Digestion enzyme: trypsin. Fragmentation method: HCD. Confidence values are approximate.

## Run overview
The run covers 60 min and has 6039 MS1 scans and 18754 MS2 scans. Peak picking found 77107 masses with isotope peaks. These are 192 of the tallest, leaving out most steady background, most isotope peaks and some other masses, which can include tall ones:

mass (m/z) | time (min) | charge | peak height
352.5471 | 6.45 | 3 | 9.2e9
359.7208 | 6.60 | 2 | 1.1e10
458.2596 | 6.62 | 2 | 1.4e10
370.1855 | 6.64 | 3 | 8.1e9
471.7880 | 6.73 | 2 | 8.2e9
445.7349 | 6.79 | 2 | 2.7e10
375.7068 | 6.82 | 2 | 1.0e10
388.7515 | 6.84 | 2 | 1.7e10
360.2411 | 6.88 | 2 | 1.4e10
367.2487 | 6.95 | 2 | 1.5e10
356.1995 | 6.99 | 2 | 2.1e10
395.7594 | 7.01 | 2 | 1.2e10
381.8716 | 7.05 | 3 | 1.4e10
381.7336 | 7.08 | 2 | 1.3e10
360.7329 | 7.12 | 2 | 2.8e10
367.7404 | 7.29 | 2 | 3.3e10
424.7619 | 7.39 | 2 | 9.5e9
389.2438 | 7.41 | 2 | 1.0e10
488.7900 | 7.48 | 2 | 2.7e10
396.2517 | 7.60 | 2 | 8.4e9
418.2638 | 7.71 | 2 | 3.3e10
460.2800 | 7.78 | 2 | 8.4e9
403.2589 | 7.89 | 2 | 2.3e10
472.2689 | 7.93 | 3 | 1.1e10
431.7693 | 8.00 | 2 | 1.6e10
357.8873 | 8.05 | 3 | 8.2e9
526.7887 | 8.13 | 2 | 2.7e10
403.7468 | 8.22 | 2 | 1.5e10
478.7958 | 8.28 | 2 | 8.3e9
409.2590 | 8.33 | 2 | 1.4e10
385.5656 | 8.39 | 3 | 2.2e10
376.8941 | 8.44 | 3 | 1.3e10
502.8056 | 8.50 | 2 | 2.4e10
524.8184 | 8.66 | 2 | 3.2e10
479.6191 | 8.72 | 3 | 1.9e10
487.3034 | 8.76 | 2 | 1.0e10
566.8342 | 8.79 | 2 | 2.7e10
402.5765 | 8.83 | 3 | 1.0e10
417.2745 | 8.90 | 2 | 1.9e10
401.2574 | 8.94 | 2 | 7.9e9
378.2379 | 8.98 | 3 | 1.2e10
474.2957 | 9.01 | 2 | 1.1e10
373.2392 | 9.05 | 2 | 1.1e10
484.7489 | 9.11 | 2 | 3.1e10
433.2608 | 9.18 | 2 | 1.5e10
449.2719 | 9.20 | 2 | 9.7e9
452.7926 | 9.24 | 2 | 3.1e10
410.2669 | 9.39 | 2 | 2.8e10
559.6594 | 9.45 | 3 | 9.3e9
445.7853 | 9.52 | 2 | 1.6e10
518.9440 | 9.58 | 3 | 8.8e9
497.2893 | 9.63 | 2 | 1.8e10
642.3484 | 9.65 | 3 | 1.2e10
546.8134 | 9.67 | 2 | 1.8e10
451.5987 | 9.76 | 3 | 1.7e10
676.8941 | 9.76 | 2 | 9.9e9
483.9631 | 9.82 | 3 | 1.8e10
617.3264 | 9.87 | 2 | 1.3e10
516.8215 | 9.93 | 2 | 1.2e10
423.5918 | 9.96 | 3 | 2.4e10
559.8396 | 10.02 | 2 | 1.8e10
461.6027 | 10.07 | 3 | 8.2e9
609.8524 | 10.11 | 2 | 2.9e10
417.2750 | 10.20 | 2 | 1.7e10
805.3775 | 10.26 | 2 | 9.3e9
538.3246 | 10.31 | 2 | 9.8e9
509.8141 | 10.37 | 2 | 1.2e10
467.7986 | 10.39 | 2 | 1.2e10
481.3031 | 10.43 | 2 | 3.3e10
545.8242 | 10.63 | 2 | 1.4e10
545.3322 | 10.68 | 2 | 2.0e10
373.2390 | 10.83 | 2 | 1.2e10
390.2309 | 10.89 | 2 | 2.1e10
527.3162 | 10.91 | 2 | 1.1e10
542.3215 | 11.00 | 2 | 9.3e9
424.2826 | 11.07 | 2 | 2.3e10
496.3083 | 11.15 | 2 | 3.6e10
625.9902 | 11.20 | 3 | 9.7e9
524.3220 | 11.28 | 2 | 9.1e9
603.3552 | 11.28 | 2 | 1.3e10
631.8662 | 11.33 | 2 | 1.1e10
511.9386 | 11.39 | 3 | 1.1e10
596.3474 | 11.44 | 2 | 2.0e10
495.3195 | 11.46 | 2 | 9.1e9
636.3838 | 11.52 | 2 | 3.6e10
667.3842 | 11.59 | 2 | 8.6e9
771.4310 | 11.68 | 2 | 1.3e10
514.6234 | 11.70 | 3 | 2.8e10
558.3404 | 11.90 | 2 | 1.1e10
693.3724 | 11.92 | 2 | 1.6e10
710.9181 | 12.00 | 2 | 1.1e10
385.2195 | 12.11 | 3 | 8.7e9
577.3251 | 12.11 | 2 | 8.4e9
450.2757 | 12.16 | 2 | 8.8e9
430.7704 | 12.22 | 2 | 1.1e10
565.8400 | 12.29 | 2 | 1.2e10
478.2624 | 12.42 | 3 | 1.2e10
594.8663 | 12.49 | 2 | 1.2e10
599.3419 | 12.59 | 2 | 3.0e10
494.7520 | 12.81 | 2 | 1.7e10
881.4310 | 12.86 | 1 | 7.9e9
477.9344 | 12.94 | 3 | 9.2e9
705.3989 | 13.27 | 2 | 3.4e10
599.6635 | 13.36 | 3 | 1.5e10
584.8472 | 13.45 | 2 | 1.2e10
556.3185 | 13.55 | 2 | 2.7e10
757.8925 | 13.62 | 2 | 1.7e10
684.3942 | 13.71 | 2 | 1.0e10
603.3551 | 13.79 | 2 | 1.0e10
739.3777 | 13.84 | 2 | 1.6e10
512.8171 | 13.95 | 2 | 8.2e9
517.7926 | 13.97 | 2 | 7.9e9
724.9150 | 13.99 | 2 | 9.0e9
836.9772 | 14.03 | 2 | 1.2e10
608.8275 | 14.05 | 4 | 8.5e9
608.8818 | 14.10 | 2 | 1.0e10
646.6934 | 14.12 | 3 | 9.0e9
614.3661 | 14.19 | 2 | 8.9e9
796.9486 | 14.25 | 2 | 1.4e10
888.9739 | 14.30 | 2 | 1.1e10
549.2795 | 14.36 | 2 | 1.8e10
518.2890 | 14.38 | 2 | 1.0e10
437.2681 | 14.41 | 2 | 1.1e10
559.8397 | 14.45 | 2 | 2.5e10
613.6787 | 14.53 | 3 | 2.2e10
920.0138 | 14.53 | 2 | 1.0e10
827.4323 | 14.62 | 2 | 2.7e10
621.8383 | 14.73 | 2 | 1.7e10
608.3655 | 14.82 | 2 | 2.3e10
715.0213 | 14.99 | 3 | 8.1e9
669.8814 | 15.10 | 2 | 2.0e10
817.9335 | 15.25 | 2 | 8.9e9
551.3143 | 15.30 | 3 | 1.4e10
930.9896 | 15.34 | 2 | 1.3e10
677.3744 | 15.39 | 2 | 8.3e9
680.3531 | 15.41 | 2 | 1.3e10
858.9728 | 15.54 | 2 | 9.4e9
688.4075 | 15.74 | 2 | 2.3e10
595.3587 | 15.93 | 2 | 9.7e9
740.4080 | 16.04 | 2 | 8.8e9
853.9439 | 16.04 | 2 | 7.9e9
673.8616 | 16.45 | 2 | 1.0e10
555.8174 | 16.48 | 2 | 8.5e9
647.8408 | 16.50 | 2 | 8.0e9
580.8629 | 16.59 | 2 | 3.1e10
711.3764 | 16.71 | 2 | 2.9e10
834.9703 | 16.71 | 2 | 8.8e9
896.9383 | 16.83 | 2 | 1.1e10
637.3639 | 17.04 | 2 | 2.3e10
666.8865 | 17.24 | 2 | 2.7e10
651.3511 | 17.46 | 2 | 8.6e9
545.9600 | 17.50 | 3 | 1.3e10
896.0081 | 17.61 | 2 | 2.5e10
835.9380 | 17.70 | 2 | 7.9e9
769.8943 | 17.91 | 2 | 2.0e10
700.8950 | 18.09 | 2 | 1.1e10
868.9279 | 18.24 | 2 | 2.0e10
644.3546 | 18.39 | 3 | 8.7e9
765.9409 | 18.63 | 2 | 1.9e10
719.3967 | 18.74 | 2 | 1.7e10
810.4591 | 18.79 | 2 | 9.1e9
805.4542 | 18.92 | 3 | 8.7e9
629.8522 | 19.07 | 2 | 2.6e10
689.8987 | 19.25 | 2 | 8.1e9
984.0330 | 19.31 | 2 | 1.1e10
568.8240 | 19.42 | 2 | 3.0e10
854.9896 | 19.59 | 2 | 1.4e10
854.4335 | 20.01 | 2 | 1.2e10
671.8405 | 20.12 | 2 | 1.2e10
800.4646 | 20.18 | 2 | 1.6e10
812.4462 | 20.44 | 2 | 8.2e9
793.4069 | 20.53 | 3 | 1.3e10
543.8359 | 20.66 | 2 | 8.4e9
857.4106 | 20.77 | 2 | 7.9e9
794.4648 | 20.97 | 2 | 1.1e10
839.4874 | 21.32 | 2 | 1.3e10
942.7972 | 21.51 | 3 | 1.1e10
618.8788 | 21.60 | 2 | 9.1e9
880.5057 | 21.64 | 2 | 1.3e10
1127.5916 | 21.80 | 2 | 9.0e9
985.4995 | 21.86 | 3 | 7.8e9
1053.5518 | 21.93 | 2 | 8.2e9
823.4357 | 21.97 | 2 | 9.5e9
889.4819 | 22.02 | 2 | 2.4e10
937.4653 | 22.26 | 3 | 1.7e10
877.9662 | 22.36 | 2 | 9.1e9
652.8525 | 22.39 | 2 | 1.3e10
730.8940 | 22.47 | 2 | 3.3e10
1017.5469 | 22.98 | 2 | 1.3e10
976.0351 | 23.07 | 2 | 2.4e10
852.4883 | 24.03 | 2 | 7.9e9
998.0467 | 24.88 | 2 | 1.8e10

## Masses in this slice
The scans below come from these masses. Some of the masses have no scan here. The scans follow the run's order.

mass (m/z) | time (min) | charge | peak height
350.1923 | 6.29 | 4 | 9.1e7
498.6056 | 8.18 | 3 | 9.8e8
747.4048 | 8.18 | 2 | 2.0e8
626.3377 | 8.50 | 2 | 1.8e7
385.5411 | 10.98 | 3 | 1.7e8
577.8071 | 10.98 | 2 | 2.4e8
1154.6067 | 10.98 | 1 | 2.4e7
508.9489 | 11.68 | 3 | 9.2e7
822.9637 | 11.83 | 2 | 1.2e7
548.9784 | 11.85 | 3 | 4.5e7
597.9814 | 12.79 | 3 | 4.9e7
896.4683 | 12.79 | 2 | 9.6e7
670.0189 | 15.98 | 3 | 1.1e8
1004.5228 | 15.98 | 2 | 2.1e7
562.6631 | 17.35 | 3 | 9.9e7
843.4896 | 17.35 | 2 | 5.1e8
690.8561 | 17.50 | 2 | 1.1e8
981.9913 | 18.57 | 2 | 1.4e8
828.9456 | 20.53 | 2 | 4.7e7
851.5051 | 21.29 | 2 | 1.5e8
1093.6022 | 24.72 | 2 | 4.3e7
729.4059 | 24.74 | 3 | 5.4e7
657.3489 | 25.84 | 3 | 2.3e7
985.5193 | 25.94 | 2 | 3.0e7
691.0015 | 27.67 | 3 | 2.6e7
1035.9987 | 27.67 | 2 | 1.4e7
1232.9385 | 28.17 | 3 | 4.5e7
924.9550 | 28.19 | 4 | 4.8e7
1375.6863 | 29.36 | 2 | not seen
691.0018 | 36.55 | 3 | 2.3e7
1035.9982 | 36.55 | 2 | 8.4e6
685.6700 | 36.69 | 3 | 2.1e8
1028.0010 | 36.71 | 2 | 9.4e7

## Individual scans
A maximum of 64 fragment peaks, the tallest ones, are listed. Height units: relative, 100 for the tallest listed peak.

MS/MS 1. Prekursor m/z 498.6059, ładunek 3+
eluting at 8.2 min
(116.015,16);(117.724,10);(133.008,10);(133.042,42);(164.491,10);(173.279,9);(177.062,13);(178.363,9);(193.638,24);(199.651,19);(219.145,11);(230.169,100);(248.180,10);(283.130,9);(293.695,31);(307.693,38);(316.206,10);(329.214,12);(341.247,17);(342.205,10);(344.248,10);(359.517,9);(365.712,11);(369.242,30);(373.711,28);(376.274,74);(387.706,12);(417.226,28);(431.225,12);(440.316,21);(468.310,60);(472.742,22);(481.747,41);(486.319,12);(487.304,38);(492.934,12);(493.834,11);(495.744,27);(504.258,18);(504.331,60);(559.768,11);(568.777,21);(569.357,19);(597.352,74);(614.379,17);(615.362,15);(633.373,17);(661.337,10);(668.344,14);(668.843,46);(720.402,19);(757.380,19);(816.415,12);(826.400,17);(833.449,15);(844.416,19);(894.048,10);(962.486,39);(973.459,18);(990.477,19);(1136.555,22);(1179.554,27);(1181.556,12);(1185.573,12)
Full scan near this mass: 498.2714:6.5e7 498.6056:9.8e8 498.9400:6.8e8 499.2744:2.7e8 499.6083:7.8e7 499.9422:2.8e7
Best candidate: [TMT6plex]-RVEC[Carbamidomethyl]SEQK[TMT6plex] [firm]
Labelled peaks: 376.274 (y1) | 504.331 (y2) | 633.373 (y3) | 720.402 (y4) | 193.638 (b1++) | 614.379 (b3) | 307.693 (b3++) | 387.706 (b4++) | 431.225 (b5++) | 990.477 (b6) | 495.744 (b6++) | 559.768 (b7++) | 486.319 (y2-H2O) | 487.304 (y2-NH3) | 615.362 (y3-H2O) | 468.310 (b2-NH3) | 597.352 (b3-NH3) | 757.380 (b4-NH3) | 844.416 (b5-NH3) | 973.459 (b6-NH3) | 962.486 (a6) | 492.934 (parent-NH3+++) | 133.042 (imm. C(cam)) | 230.169 (tag ion)

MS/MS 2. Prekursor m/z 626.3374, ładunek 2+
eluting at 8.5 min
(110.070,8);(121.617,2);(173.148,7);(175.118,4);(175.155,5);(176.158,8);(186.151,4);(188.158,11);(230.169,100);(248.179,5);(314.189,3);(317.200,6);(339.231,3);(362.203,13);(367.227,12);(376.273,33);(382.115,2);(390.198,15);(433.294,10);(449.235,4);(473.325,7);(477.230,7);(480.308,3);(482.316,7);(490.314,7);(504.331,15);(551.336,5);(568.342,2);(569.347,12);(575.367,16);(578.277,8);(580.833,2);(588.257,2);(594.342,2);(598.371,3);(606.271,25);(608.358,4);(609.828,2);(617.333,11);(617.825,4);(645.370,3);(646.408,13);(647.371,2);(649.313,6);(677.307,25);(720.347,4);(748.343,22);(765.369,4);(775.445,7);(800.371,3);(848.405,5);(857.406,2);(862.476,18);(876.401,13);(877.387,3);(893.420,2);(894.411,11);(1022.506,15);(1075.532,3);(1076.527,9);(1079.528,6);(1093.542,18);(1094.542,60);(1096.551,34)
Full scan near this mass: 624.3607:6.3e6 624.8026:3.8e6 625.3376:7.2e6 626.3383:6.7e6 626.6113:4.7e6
Best candidate: [TMT6plex]-C[Carbamidomethyl]SEAAQK[TMT6plex] [firm]
Labelled peaks: 376.273 (y1) | 504.331 (y2) | 575.367 (y3) | 646.408 (y4) | 775.445 (y5) | 862.476 (y6) | 390.198 (b1) | 477.230 (b2) | 606.271 (b3) | 677.307 (b4) | 748.343 (b5) | 876.401 (b6) | 588.257 (b3-H2O) | 362.203 (a1) | 449.235 (a2) | 578.277 (a3) | 649.313 (a4) | 720.347 (a5) | 848.405 (a6) | 617.333 (parent-H2O++) | 617.825 (parent-NH3++) | 230.169 (tag ion)

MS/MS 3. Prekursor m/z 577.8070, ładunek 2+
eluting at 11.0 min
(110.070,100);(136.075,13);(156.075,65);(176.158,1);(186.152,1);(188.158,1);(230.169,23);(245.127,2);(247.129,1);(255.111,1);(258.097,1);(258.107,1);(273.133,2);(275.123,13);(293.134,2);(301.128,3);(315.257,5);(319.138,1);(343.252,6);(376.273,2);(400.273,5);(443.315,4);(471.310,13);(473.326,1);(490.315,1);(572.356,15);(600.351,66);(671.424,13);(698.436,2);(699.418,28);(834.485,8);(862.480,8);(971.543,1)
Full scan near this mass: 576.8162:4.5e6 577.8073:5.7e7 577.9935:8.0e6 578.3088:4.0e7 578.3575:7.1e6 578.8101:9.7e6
Best candidate: [TMT6plex]-IGAEVYHH [firm]
Labelled peaks: 156.075 (y1) | 293.134 (y2) | 343.252 (b1) | 400.273 (b2) | 471.310 (b3) | 600.351 (b4) | 699.418 (b5) | 862.480 (b6) | 275.123 (y2-H2O) | 315.257 (a1) | 443.315 (a3) | 572.356 (a4) | 671.424 (a5) | 834.485 (a6) | 258.107 (internal-GAE) | 273.133 (internal-YH-CO) | 301.128 (internal-YH) | 110.070 (imm. H) | 136.075 (imm. Y) | 230.169 (tag ion)

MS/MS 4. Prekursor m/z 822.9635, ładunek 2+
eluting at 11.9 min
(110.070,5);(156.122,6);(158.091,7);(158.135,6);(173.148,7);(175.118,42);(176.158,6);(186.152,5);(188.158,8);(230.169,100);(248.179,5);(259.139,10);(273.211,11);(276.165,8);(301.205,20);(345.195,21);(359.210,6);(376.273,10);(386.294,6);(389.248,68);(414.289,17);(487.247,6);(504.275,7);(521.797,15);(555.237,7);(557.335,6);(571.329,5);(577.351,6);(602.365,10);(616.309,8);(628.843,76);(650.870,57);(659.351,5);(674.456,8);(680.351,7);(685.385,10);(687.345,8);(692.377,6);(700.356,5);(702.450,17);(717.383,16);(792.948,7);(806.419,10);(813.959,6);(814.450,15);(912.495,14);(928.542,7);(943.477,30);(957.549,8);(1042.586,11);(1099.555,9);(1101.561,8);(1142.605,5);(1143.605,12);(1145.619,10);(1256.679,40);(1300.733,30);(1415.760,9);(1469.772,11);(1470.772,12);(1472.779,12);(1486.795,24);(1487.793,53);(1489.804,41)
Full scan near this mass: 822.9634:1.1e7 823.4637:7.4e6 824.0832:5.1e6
Best candidate: [TMT6plex]-DK[TMT6plex]PENVDITR [firm]
Labelled peaks: 175.118 (y1) | 276.165 (y2) | 389.248 (y3) | 504.275 (y4) | 717.383 (y6) | 943.477 (y8) | 1300.733 (y9) | 650.870 (y9++) | 345.195 (b1) | 702.450 (b2) | 928.542 (b4) | 1042.586 (b5) | 521.797 (b5++) | 571.329 (b6++) | 1256.679 (b7) | 628.843 (b7++) | 685.385 (b8++) | 158.091 (y1-NH3) | 259.139 (y2-NH3) | 487.247 (y4-NH3) | 700.356 (y6-NH3) | 674.456 (a2) | 813.959 (parent-H2O++) | 814.450 (parent-NH3++) | 555.237 (internal-PENVD) | 230.169 (tag ion)

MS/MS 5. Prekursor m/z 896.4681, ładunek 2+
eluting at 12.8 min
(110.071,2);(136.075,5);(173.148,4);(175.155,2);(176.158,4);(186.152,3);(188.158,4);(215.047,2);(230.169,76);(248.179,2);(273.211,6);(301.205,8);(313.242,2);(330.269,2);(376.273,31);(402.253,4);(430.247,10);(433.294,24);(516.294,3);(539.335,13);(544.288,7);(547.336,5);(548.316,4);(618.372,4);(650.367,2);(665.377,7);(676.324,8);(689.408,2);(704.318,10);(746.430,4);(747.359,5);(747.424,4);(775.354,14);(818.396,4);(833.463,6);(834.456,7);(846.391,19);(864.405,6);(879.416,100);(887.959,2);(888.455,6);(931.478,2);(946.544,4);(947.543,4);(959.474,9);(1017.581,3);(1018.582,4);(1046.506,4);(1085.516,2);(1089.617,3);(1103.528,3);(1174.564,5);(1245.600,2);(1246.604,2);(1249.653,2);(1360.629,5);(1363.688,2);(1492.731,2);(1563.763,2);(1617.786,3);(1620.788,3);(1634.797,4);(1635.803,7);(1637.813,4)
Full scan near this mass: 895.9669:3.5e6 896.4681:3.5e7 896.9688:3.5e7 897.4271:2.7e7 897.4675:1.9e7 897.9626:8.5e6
Best candidate: [TMT6plex]-AENC[Carbamidomethyl]AALSGAANGK[TMT6plex] [firm]
Labelled peaks: 376.273 (y1) | 433.294 (y2) | 547.336 (y3) | 618.372 (y4) | 689.408 (y5) | 746.430 (y6) | 833.463 (y7) | 946.544 (y8) | 1017.581 (y9) | 301.205 (b1) | 430.247 (b2) | 544.288 (b3) | 704.318 (b4) | 775.354 (b5) | 846.391 (b6) | 959.474 (b7) | 1046.506 (b8) | 1103.528 (b9) | 1174.564 (b10) | 1245.600 (b11) | 1085.516 (b9-H2O) | 273.211 (a1) | 402.253 (a2) | 516.294 (a3) | 676.324 (a4) | 747.359 (a5) | 818.396 (a6) | 931.478 (a7) | 887.959 (parent-NH3++) | 230.169 (tag ion) | 947.543 (y8 isotope) | 1246.604 (b11 isotope)

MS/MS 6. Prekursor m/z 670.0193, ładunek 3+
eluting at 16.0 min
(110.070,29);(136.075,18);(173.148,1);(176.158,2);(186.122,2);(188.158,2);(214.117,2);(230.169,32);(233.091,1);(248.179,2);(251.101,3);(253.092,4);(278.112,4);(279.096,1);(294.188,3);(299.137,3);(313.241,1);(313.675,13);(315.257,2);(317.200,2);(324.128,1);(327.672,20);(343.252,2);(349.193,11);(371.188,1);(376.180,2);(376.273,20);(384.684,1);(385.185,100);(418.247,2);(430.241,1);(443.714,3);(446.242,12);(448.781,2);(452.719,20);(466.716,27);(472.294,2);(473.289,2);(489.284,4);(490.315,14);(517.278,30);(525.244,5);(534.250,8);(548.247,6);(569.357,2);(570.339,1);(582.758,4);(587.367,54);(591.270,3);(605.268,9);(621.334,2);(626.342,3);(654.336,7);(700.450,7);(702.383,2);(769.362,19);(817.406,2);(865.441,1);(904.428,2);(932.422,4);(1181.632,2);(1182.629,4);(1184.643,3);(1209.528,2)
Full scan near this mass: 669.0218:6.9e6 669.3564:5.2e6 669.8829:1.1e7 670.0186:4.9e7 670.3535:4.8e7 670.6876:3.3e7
Best candidate: [TMT6plex]-SEAHDYYNVIPNK[TMT6plex] [firm]
Labelled peaks: 376.273 (y1) | 490.315 (y2) | 587.367 (y3) | 294.188 (y3++) | 700.450 (y4) | 317.200 (b1) | 446.242 (b2) | 517.278 (b3) | 654.336 (b4) | 327.672 (b4++) | 769.362 (b5) | 385.185 (b5++) | 932.422 (b6) | 466.716 (b6++) | 548.247 (b7++) | 1209.528 (b8) | 605.268 (b8++) | 473.289 (y2-NH3) | 569.357 (y3-H2O) | 570.339 (y3-NH3) | 376.180 (b5-H2O++) | 418.247 (a2) | 489.284 (a3) | 626.342 (a4) | 904.428 (a6) | 186.122 (internal-NV-CO) | 214.117 (internal-NV) | 251.101 (internal-DY-CO) | 253.092 (internal-HD) | 278.112 (internal-YN) | 279.096 (internal-DY) | 324.128 (internal-AHD) | 110.070 (imm. H) | 136.075 (imm. Y) | 230.169 (tag ion)

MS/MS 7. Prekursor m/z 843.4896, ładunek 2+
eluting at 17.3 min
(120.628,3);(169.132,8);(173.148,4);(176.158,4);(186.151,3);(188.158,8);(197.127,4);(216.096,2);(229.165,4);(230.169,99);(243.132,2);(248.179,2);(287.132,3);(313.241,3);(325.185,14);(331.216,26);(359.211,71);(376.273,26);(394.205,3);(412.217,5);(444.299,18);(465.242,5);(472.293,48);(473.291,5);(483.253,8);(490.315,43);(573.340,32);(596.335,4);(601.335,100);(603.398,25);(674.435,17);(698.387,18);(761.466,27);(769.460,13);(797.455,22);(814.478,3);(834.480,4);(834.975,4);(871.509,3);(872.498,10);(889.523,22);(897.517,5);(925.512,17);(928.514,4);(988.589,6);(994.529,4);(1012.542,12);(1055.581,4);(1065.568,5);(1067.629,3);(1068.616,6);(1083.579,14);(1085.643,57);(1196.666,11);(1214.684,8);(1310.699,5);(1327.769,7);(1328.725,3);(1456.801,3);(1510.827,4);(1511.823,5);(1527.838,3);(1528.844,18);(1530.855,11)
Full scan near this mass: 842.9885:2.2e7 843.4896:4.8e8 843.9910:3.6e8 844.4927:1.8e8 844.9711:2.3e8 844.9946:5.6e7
Best candidate: [TMT6plex]-ELEPVQSAINK[TMT6plex] [firm]
Labelled peaks: 376.273 (y1) | 490.315 (y2) | 603.398 (y3) | 674.435 (y4) | 761.466 (y5) | 889.523 (y6) | 988.589 (y7) | 1085.643 (y8) | 1214.684 (y9) | 1327.769 (y10) | 359.211 (b1) | 472.293 (b2) | 601.335 (b3) | 698.387 (b4) | 797.455 (b5) | 925.512 (b6) | 1012.542 (b7) | 1083.579 (b8) | 1196.666 (b9) | 1310.699 (b10) | 473.291 (y2-NH3) | 871.509 (y6-H2O) | 872.498 (y6-NH3) | 1067.629 (y8-H2O) | 1068.616 (y8-NH3) | 994.529 (b7-H2O) | 1065.568 (b8-H2O) | 331.216 (a1) | 444.299 (a2) | 573.340 (a3) | 769.460 (a5) | 897.517 (a6) | 1055.581 (a8) | 834.480 (parent-H2O++) | 834.975 (parent-NH3++) | 169.132 (internal-PV-CO) | 197.127 (internal-PV) | 216.096 (internal-QS) | 243.132 (internal-LE) | 287.132 (internal-QSA) | 325.185 (internal-PVQ) | 412.217 (internal-PVQS) | 483.253 (internal-PVQSA) | 596.335 (internal-PVQSAI) | 230.169 (tag ion)

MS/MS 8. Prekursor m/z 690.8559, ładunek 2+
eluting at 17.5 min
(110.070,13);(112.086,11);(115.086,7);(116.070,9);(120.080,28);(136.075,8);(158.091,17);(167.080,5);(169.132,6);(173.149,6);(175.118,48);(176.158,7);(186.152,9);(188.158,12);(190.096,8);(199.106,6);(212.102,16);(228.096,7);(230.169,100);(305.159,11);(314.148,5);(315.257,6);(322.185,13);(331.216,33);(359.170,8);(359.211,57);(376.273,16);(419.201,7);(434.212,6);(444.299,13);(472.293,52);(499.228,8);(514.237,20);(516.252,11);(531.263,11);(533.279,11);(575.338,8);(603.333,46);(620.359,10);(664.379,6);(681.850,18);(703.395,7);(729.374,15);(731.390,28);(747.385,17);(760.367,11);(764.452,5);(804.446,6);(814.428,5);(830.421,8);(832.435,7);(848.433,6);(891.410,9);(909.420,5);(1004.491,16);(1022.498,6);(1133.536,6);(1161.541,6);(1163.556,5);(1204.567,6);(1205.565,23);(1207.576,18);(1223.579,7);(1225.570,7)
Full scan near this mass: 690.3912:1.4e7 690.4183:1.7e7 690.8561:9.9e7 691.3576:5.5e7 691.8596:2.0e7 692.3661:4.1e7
Best candidate: [TMT6plex]-ELM[Oxidation]QTPNFR [firm]
Labelled peaks: 175.118 (y1) | 322.185 (y2) | 533.279 (y4) | 909.420 (y7) | 1022.498 (y8) | 359.211 (b1) | 472.293 (b2) | 747.385 (b4) | 848.433 (b5) | 158.091 (y1-NH3) | 305.159 (y2-NH3) | 419.201 (y3-NH3) | 516.252 (y4-NH3) | 891.410 (y7-H2O) | 1004.491 (y8-H2O) | 729.374 (b4-H2O) | 830.421 (b5-H2O) | 331.216 (a1) | 444.299 (a2) | 681.850 (parent-H2O++) | 199.106 (internal-TP) | 212.102 (internal-PN) | 359.170 (internal-PNF) | 112.086 (imm. R-NH3) | 120.080 (imm. F) | 230.169 (tag ion)

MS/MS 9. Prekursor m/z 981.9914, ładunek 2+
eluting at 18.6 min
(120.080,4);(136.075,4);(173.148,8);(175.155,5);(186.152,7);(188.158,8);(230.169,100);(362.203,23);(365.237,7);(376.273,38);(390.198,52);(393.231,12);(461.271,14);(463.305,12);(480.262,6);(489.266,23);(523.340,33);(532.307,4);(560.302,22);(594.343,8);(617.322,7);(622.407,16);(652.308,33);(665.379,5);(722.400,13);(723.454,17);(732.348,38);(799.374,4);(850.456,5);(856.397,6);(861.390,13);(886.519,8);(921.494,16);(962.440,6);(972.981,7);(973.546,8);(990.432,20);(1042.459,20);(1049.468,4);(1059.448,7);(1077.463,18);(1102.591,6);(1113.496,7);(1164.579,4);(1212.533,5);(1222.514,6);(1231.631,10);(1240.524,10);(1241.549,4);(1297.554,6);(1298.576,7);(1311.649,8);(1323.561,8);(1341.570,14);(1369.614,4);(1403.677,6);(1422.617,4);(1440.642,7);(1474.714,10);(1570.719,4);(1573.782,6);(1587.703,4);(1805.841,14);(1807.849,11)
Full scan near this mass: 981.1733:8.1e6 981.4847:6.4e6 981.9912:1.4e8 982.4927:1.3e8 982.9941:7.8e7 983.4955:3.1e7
Best candidate: [TMT6plex]-C[Carbamidomethyl]VAGDEESYTVFK[TMT6plex] [firm]
Labelled peaks: 376.273 (y1) | 523.340 (y2) | 622.407 (y3) | 723.454 (y4) | 886.519 (y5) | 973.546 (y6) | 1102.591 (y7) | 1231.631 (y8) | 1403.677 (y10) | 1474.714 (y11) | 1573.782 (y12) | 390.198 (b1) | 489.266 (b2) | 560.302 (b3) | 617.322 (b4) | 732.348 (b5) | 861.390 (b6) | 990.432 (b7) | 1077.463 (b8) | 1240.524 (b9) | 1341.570 (b10) | 1440.642 (b11) | 1587.703 (b12) | 1059.448 (b8-H2O) | 1222.514 (b9-H2O) | 1323.561 (b10-H2O) | 1422.617 (b11-H2O) | 362.203 (a1) | 461.271 (a2) | 532.307 (a3) | 962.440 (a7) | 1049.468 (a8) | 1212.533 (a9) | 972.981 (parent-H2O++) | 120.080 (imm. F) | 136.075 (imm. Y) | 230.169 (tag ion)

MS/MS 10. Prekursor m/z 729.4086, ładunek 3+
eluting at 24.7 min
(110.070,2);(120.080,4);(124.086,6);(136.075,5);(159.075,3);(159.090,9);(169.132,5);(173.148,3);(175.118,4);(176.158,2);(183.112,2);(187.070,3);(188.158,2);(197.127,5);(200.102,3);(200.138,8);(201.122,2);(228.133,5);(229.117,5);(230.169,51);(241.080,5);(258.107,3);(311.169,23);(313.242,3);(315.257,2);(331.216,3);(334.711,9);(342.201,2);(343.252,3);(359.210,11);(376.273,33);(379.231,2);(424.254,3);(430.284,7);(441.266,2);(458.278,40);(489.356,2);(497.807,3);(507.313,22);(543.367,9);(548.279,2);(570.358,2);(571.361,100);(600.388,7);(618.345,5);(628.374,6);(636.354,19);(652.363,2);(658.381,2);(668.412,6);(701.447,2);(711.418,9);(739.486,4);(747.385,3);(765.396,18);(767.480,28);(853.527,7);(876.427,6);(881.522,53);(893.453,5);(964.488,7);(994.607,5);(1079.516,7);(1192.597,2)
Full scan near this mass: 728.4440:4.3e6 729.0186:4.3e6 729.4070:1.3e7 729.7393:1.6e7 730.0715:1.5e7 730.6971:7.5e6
Best candidate: [TMT6plex]-EVIPVNILDAQEEMK[TMT6plex] [good]
Labelled peaks: 376.273 (y1) | 507.313 (y2) | 636.354 (y3) | 765.396 (y4) | 893.453 (y5) | 964.488 (y6) | 1079.516 (y7) | 1192.597 (y8) | 359.210 (b1) | 458.278 (b2) | 571.361 (b3) | 668.412 (b4) | 767.480 (b5) | 881.522 (b6) | 994.607 (b7) | 618.345 (y3-H2O) | 747.385 (y4-H2O) | 876.427 (y5-NH3) | 331.216 (a1) | 430.284 (a2) | 543.367 (a3) | 739.486 (a5) | 853.527 (a6) | 159.075 (internal-DA-CO) | 169.132 (internal-PV-CO) | 187.070 (internal-DA) | 197.127 (internal-PV) | 200.102 (internal-AQ) | 200.138 (internal-NI-CO) | 201.122 (internal-LD-CO) | 228.133 (internal-NI) | 229.117 (internal-LD) | 258.107 (internal-QE) | 311.169 (internal-PVN) | 342.201 (internal-ILD) | 424.254 (internal-IPVN) | 652.363 (internal-PVNILD) | 230.169 (tag ion)

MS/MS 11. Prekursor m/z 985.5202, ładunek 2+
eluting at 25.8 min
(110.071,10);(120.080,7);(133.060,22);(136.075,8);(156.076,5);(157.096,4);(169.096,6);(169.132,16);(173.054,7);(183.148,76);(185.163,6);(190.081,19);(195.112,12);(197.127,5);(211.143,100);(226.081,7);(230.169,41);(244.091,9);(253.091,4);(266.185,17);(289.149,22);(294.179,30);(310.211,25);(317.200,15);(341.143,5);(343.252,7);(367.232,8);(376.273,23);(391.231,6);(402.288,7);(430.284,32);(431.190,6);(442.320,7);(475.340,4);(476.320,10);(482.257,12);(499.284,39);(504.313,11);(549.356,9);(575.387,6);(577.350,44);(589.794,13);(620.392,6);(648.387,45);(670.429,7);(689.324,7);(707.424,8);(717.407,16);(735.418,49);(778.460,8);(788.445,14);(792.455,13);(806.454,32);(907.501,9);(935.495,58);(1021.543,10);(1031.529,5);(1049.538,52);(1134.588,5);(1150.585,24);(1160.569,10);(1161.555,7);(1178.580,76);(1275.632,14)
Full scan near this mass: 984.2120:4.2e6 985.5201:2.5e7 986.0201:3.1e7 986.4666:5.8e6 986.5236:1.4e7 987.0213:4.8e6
Best candidate: [TMT6plex]-SLFASAENEPPVPLVGN [firm]
Labelled peaks: 133.060 (y1) | 190.081 (y2) | 289.149 (y3) | 499.284 (y5) | 792.455 (y8) | 317.200 (b1) | 430.284 (b2) | 577.350 (b3) | 648.387 (b4) | 735.418 (b5) | 806.454 (b6) | 935.495 (b7) | 1049.538 (b8) | 1178.580 (b9) | 1275.632 (b10) | 173.054 (y2-NH3) | 482.257 (y5-NH3) | 717.407 (b5-H2O) | 788.445 (b6-H2O) | 1031.529 (b8-H2O) | 1160.569 (b9-H2O) | 1161.555 (b9-NH3) | 402.288 (a2) | 549.356 (a3) | 620.392 (a4) | 707.424 (a5) | 778.460 (a6) | 907.501 (a7) | 1021.543 (a8) | 1150.585 (a9) | 157.096 (internal-VG) | 169.132 (internal-PV-CO) | 183.148 (internal-PL-CO) | 195.112 (internal-PP) | 197.127 (internal-PV) | 211.143 (internal-PL) | 226.081 (internal-EN-H2O) | 244.091 (internal-EN) | 294.179 (internal-PPV) | 310.211 (internal-VPL) | 341.143 (internal-NEP) | 367.232 (internal-PLVG) | 391.231 (internal-PPVP) | 504.313 (internal-PPVPL) | 120.080 (imm. F) | 230.169 (tag ion)

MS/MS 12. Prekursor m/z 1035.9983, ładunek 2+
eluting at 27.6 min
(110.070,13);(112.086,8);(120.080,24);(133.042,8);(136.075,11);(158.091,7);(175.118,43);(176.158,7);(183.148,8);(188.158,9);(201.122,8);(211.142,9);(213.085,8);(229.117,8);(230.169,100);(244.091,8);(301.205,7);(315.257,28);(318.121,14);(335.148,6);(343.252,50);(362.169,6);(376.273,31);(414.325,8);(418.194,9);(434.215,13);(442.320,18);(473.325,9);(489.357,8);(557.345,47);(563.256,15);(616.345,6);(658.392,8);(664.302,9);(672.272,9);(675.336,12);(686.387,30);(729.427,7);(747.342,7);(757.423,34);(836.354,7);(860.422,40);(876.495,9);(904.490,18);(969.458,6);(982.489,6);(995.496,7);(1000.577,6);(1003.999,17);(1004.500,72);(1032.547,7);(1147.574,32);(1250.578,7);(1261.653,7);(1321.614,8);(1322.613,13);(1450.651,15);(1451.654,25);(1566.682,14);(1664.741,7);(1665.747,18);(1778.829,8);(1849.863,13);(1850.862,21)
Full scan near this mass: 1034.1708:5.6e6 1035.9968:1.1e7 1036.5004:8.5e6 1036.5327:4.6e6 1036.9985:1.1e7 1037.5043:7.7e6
Best candidate: [TMT6plex]-LVDEAFQDLM[Oxidation]TEVC[Carbamidomethyl]R [firm]
Labelled peaks: 175.118 (y1) | 335.148 (y2) | 434.215 (y3) | 563.256 (y4) | 664.302 (y5) | 343.252 (b1) | 442.320 (b2) | 557.345 (b3) | 686.387 (b4) | 757.423 (b5) | 904.490 (b6) | 1032.547 (b7) | 1147.574 (b8) | 158.091 (y1-NH3) | 318.121 (y2-NH3) | 747.342 (y6-CH4SO) | 860.422 (y7-CH4SO) | 1250.578 (y10-CH4SO) | 1321.614 (y11-CH4SO) | 1450.651 (y12-CH4SO) | 1664.741 (y14-CH4SO) | 315.257 (a1) | 414.325 (a2) | 658.392 (a4) | 729.427 (a5) | 876.495 (a6) | 1003.999 (parent-CH4SO++) | 362.169 (internal-LM[Oxidation]T) | 112.086 (imm. R-NH3) | 120.080 (imm. F) | 133.042 (imm. C(cam)) | 230.169 (tag ion) | 1451.654 (y12-CH4SO isotope)

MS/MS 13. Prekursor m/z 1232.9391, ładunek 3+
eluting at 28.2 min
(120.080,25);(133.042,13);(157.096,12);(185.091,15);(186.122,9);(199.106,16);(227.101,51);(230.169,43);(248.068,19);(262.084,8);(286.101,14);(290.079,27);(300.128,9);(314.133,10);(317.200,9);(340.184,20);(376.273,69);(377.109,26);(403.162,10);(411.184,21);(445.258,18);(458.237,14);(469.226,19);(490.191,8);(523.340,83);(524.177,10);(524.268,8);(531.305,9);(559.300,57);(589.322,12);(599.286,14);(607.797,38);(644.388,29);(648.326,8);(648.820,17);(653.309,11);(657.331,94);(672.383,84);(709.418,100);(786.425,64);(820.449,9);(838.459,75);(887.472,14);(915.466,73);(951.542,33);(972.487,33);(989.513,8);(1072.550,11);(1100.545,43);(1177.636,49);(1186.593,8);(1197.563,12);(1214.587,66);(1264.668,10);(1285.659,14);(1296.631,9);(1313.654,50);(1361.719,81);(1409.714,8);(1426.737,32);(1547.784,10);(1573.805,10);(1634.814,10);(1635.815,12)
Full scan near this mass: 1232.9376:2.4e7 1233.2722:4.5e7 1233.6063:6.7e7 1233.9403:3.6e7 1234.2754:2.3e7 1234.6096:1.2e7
Best candidate: [TMT6plex]-SQNINEGQNVLFSC[Carbamidomethyl]EISGEPSPEIEWFK[TMT6plex] [firm]
Labelled peaks: 376.273 (y1) | 523.340 (y2) | 709.418 (y3) | 838.459 (y4) | 951.542 (y5) | 1177.636 (y7) | 589.322 (y7++) | 1264.668 (y8) | 1361.719 (y9) | 1547.784 (y11) | 1634.814 (y12) | 317.200 (b1) | 445.258 (b2) | 559.300 (b3) | 672.383 (b4) | 786.425 (b5) | 915.466 (b6) | 972.487 (b7) | 1100.545 (b8) | 1214.587 (b9) | 1313.654 (b10) | 1426.737 (b11) | 1573.805 (b12) | 820.449 (y4-H2O) | 1197.563 (b9-NH3) | 1296.631 (b10-NH3) | 1409.714 (b11-NH3) | 531.305 (a3) | 644.388 (a4) | 887.472 (a6) | 1072.550 (a8) | 1186.593 (a9) | 1285.659 (a10) | 157.096 (internal-PS-CO) | 185.091 (internal-PS) | 199.106 (internal-EP-CO) | 227.101 (internal-EP) | 248.068 (internal-SC[Carbamidomethyl]) | 262.084 (internal-C[Carbamidomethyl]E-CO) | 290.079 (internal-C[Carbamidomethyl]E) | 300.128 (internal-GQN) | 314.133 (internal-EPS) | 340.184 (internal-PEI) | 377.109 (internal-SC[Carbamidomethyl]E) | 403.162 (internal-C[Carbamidomethyl]EI) | 411.184 (internal-EPSP) | 469.226 (internal-PEIE) | 490.191 (internal-SC[Carbamidomethyl]EI) | 524.177 (internal-FSC[Carbamidomethyl]E) | 524.268 (internal-PSPEI) | 653.309 (internal-PSPEIE) | 120.080 (imm. F) | 133.042 (imm. C(cam)) | 230.169 (tag ion) | 1635.815 (y12 isotope)

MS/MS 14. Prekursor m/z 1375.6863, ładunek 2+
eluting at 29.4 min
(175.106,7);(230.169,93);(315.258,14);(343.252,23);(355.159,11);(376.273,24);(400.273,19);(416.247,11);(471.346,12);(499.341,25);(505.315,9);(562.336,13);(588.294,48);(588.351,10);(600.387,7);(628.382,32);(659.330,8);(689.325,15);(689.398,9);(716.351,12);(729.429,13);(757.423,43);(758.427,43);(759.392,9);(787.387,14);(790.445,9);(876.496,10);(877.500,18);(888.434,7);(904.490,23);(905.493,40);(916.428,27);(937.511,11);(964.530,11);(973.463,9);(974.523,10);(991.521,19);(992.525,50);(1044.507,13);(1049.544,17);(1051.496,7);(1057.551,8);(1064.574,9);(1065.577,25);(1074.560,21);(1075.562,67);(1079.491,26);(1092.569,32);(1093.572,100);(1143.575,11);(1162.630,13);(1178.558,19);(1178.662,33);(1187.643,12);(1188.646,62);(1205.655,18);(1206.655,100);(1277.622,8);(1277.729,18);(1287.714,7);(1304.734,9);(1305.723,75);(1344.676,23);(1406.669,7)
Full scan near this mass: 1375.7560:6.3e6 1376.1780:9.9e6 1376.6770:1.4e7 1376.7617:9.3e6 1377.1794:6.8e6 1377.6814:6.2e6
Best candidate: [TMT6plex]-WGDAGAEYVVESTGIFTTMEK[TMT6plex] at M+1 [good]
Labelled peaks: 376.273 (y1) | 505.315 (y2) | 416.247 (b1) | 588.294 (b3) | 659.330 (b4) | 716.351 (b5) | 787.387 (b6) | 916.428 (b7) | 1079.491 (b8) | 1178.558 (b9) | 1277.622 (b10) | 1406.669 (b11) | 759.392 (a6) | 888.434 (a7) | 1051.496 (a8) | 230.169 (tag ion)

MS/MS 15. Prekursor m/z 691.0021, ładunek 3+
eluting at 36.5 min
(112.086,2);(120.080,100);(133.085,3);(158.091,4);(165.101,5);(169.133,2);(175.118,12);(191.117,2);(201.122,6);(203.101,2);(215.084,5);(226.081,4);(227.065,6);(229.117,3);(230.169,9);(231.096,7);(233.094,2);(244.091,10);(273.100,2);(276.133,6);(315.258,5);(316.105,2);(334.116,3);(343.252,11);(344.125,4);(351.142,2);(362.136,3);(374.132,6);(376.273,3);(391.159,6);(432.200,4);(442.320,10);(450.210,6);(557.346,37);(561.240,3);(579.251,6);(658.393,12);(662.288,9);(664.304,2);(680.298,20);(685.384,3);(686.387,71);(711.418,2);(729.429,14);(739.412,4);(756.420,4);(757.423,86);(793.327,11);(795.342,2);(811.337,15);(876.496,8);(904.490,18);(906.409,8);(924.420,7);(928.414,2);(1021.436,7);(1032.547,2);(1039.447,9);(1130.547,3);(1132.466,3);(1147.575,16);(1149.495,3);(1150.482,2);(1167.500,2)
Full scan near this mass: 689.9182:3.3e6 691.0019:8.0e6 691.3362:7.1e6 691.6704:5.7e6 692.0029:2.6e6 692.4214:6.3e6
Same neutral mass as scan 12, in a different charge state, but 9 min later. Recurring here: scan 12's b3, b4, b5, b6, b7, b8, y1 and y5.
Best candidate: [TMT6plex]-LVDEAFQDLM[Oxidation]TEVC[Carbamidomethyl]R [firm]
Labelled peaks: 175.118 (y1) | 664.304 (y5) | 811.337 (y6) | 924.420 (y7) | 1039.447 (y8) | 1167.500 (y9) | 343.252 (b1) | 442.320 (b2) | 557.346 (b3) | 686.387 (b4) | 757.423 (b5) | 904.490 (b6) | 1032.547 (b7) | 1147.575 (b8) | 158.091 (y1-NH3) | 793.327 (y6-H2O) | 906.409 (y7-H2O) | 1021.436 (y8-H2O) | 1149.495 (y9-H2O) | 1150.482 (y9-NH3) | 739.412 (b5-H2O) | 1130.547 (b8-NH3) | 315.258 (a1) | 658.393 (a4) | 729.429 (a5) | 876.496 (a6) | 201.122 (internal-DL-CO) | 203.101 (internal-TE-CO) | 229.117 (internal-DL) | 231.096 (internal-TE) | 244.091 (internal-QD) | 276.133 (internal-FQ) | 391.159 (internal-FQD) | 112.086 (imm. R-NH3) | 120.080 (imm. F) | 230.169 (tag ion)

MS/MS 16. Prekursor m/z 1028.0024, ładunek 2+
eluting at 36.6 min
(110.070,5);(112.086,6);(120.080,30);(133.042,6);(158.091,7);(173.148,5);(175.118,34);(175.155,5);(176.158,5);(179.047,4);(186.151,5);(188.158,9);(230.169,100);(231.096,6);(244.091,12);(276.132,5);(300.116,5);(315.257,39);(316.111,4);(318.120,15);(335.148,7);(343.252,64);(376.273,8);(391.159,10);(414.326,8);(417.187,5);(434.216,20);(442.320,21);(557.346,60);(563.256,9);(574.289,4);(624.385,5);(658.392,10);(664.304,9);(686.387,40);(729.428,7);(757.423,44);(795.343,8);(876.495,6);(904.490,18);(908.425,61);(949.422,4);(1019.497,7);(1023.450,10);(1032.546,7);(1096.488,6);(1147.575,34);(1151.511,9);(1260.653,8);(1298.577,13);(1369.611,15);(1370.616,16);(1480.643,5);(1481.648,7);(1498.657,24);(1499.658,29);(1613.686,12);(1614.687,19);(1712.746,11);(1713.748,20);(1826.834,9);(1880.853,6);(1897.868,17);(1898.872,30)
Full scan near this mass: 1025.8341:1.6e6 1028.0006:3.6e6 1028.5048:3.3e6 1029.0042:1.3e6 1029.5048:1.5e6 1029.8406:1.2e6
Compared with scan 12, the neutral mass is about 15.99 Da lighter. Recurring here: scan 12's b6, b7, b8, y1, y2, y3, y4 and y5.
Best candidate: [TMT6plex]-LVDEAFQDLMTEVC[Carbamidomethyl]R [firm]
Labelled peaks: 175.118 (y1) | 335.148 (y2) | 434.216 (y3) | 563.256 (y4) | 664.304 (y5) | 795.343 (y6) | 908.425 (y7) | 1023.450 (y8) | 1151.511 (y9) | 1298.577 (y10) | 1369.611 (y11) | 1498.657 (y12) | 1613.686 (y13) | 1712.746 (y14) | 343.252 (b1) | 442.320 (b2) | 557.346 (b3) | 686.387 (b4) | 757.423 (b5) | 904.490 (b6) | 1032.546 (b7) | 1147.575 (b8) | 1260.653 (b9) | 158.091 (y1-NH3) | 318.120 (y2-NH3) | 417.187 (y3-NH3) | 1480.643 (y12-H2O) | 315.257 (a1) | 414.326 (a2) | 658.392 (a4) | 729.428 (a5) | 876.495 (a6) | 231.096 (internal-TE) | 244.091 (internal-QD) | 276.132 (internal-FQ) | 316.111 (internal-DEA) | 391.159 (internal-FQD) | 112.086 (imm. R-NH3) | 120.080 (imm. F) | 133.042 (imm. C(cam)) | 230.169 (tag ion) | 1370.616 (y11 isotope) | 1481.648 (y12-H2O isotope) | 1499.658 (y12 isotope) | 1614.687 (y13 isotope) | 1713.748 (y14 isotope)

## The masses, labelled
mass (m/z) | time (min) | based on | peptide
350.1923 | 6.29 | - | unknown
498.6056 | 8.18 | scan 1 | [TMT6plex]-RVEC[Carbamidomethyl]SEQK[TMT6plex]
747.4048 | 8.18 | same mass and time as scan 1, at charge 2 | [TMT6plex]-RVEC[Carbamidomethyl]SEQK[TMT6plex]
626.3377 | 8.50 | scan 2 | [TMT6plex]-C[Carbamidomethyl]SEAAQK[TMT6plex]
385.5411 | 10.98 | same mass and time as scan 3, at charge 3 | [TMT6plex]-IGAEVYHH
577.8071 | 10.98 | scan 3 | [TMT6plex]-IGAEVYHH
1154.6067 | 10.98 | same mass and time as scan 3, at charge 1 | [TMT6plex]-IGAEVYHH
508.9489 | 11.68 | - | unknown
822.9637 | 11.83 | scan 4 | [TMT6plex]-DK[TMT6plex]PENVDITR
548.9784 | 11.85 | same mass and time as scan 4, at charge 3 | [TMT6plex]-DK[TMT6plex]PENVDITR
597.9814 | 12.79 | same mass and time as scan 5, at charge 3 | [TMT6plex]-AENC[Carbamidomethyl]AALSGAANGK[TMT6plex]
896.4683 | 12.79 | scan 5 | [TMT6plex]-AENC[Carbamidomethyl]AALSGAANGK[TMT6plex]
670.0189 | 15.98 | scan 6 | [TMT6plex]-SEAHDYYNVIPNK[TMT6plex]
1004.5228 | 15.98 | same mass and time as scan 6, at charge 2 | [TMT6plex]-SEAHDYYNVIPNK[TMT6plex]
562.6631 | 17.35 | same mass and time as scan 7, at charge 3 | [TMT6plex]-ELEPVQSAINK[TMT6plex]
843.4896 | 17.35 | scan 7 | [TMT6plex]-ELEPVQSAINK[TMT6plex]
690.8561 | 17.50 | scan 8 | [TMT6plex]-ELM[Oxidation]QTPNFR
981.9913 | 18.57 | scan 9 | [TMT6plex]-C[Carbamidomethyl]VAGDEESYTVFK[TMT6plex]
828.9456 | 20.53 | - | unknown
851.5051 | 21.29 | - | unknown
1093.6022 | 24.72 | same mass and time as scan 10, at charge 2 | [TMT6plex]-EVIPVNILDAQEEMK[TMT6plex]
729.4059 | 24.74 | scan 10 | [TMT6plex]-EVIPVNILDAQEEMK[TMT6plex]
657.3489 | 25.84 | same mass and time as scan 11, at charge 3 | [TMT6plex]-SLFASAENEPPVPLVGN
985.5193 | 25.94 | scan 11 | [TMT6plex]-SLFASAENEPPVPLVGN
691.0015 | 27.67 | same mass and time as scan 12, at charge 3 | [TMT6plex]-LVDEAFQDLM[Oxidation]TEVC[Carbamidomethyl]R
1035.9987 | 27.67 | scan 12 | [TMT6plex]-LVDEAFQDLM[Oxidation]TEVC[Carbamidomethyl]R
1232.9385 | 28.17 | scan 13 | [TMT6plex]-SQNINEGQNVLFSC[Carbamidomethyl]EISGEPSPEIEWFK[TMT6plex]
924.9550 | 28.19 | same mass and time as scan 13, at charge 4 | [TMT6plex]-SQNINEGQNVLFSC[Carbamidomethyl]EISGEPSPEIEWFK[TMT6plex]
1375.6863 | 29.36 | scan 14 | [TMT6plex]-WGDAGAEYVVESTGIFTTMEK[TMT6plex] at M+1
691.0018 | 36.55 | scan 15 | [TMT6plex]-LVDEAFQDLM[Oxidation]TEVC[Carbamidomethyl]R
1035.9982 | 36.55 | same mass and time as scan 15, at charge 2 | [TMT6plex]-LVDEAFQDLM[Oxidation]TEVC[Carbamidomethyl]R
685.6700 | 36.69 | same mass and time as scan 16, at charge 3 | [TMT6plex]-LVDEAFQDLMTEVC[Carbamidomethyl]R
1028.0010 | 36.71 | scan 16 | [TMT6plex]-LVDEAFQDLMTEVC[Carbamidomethyl]R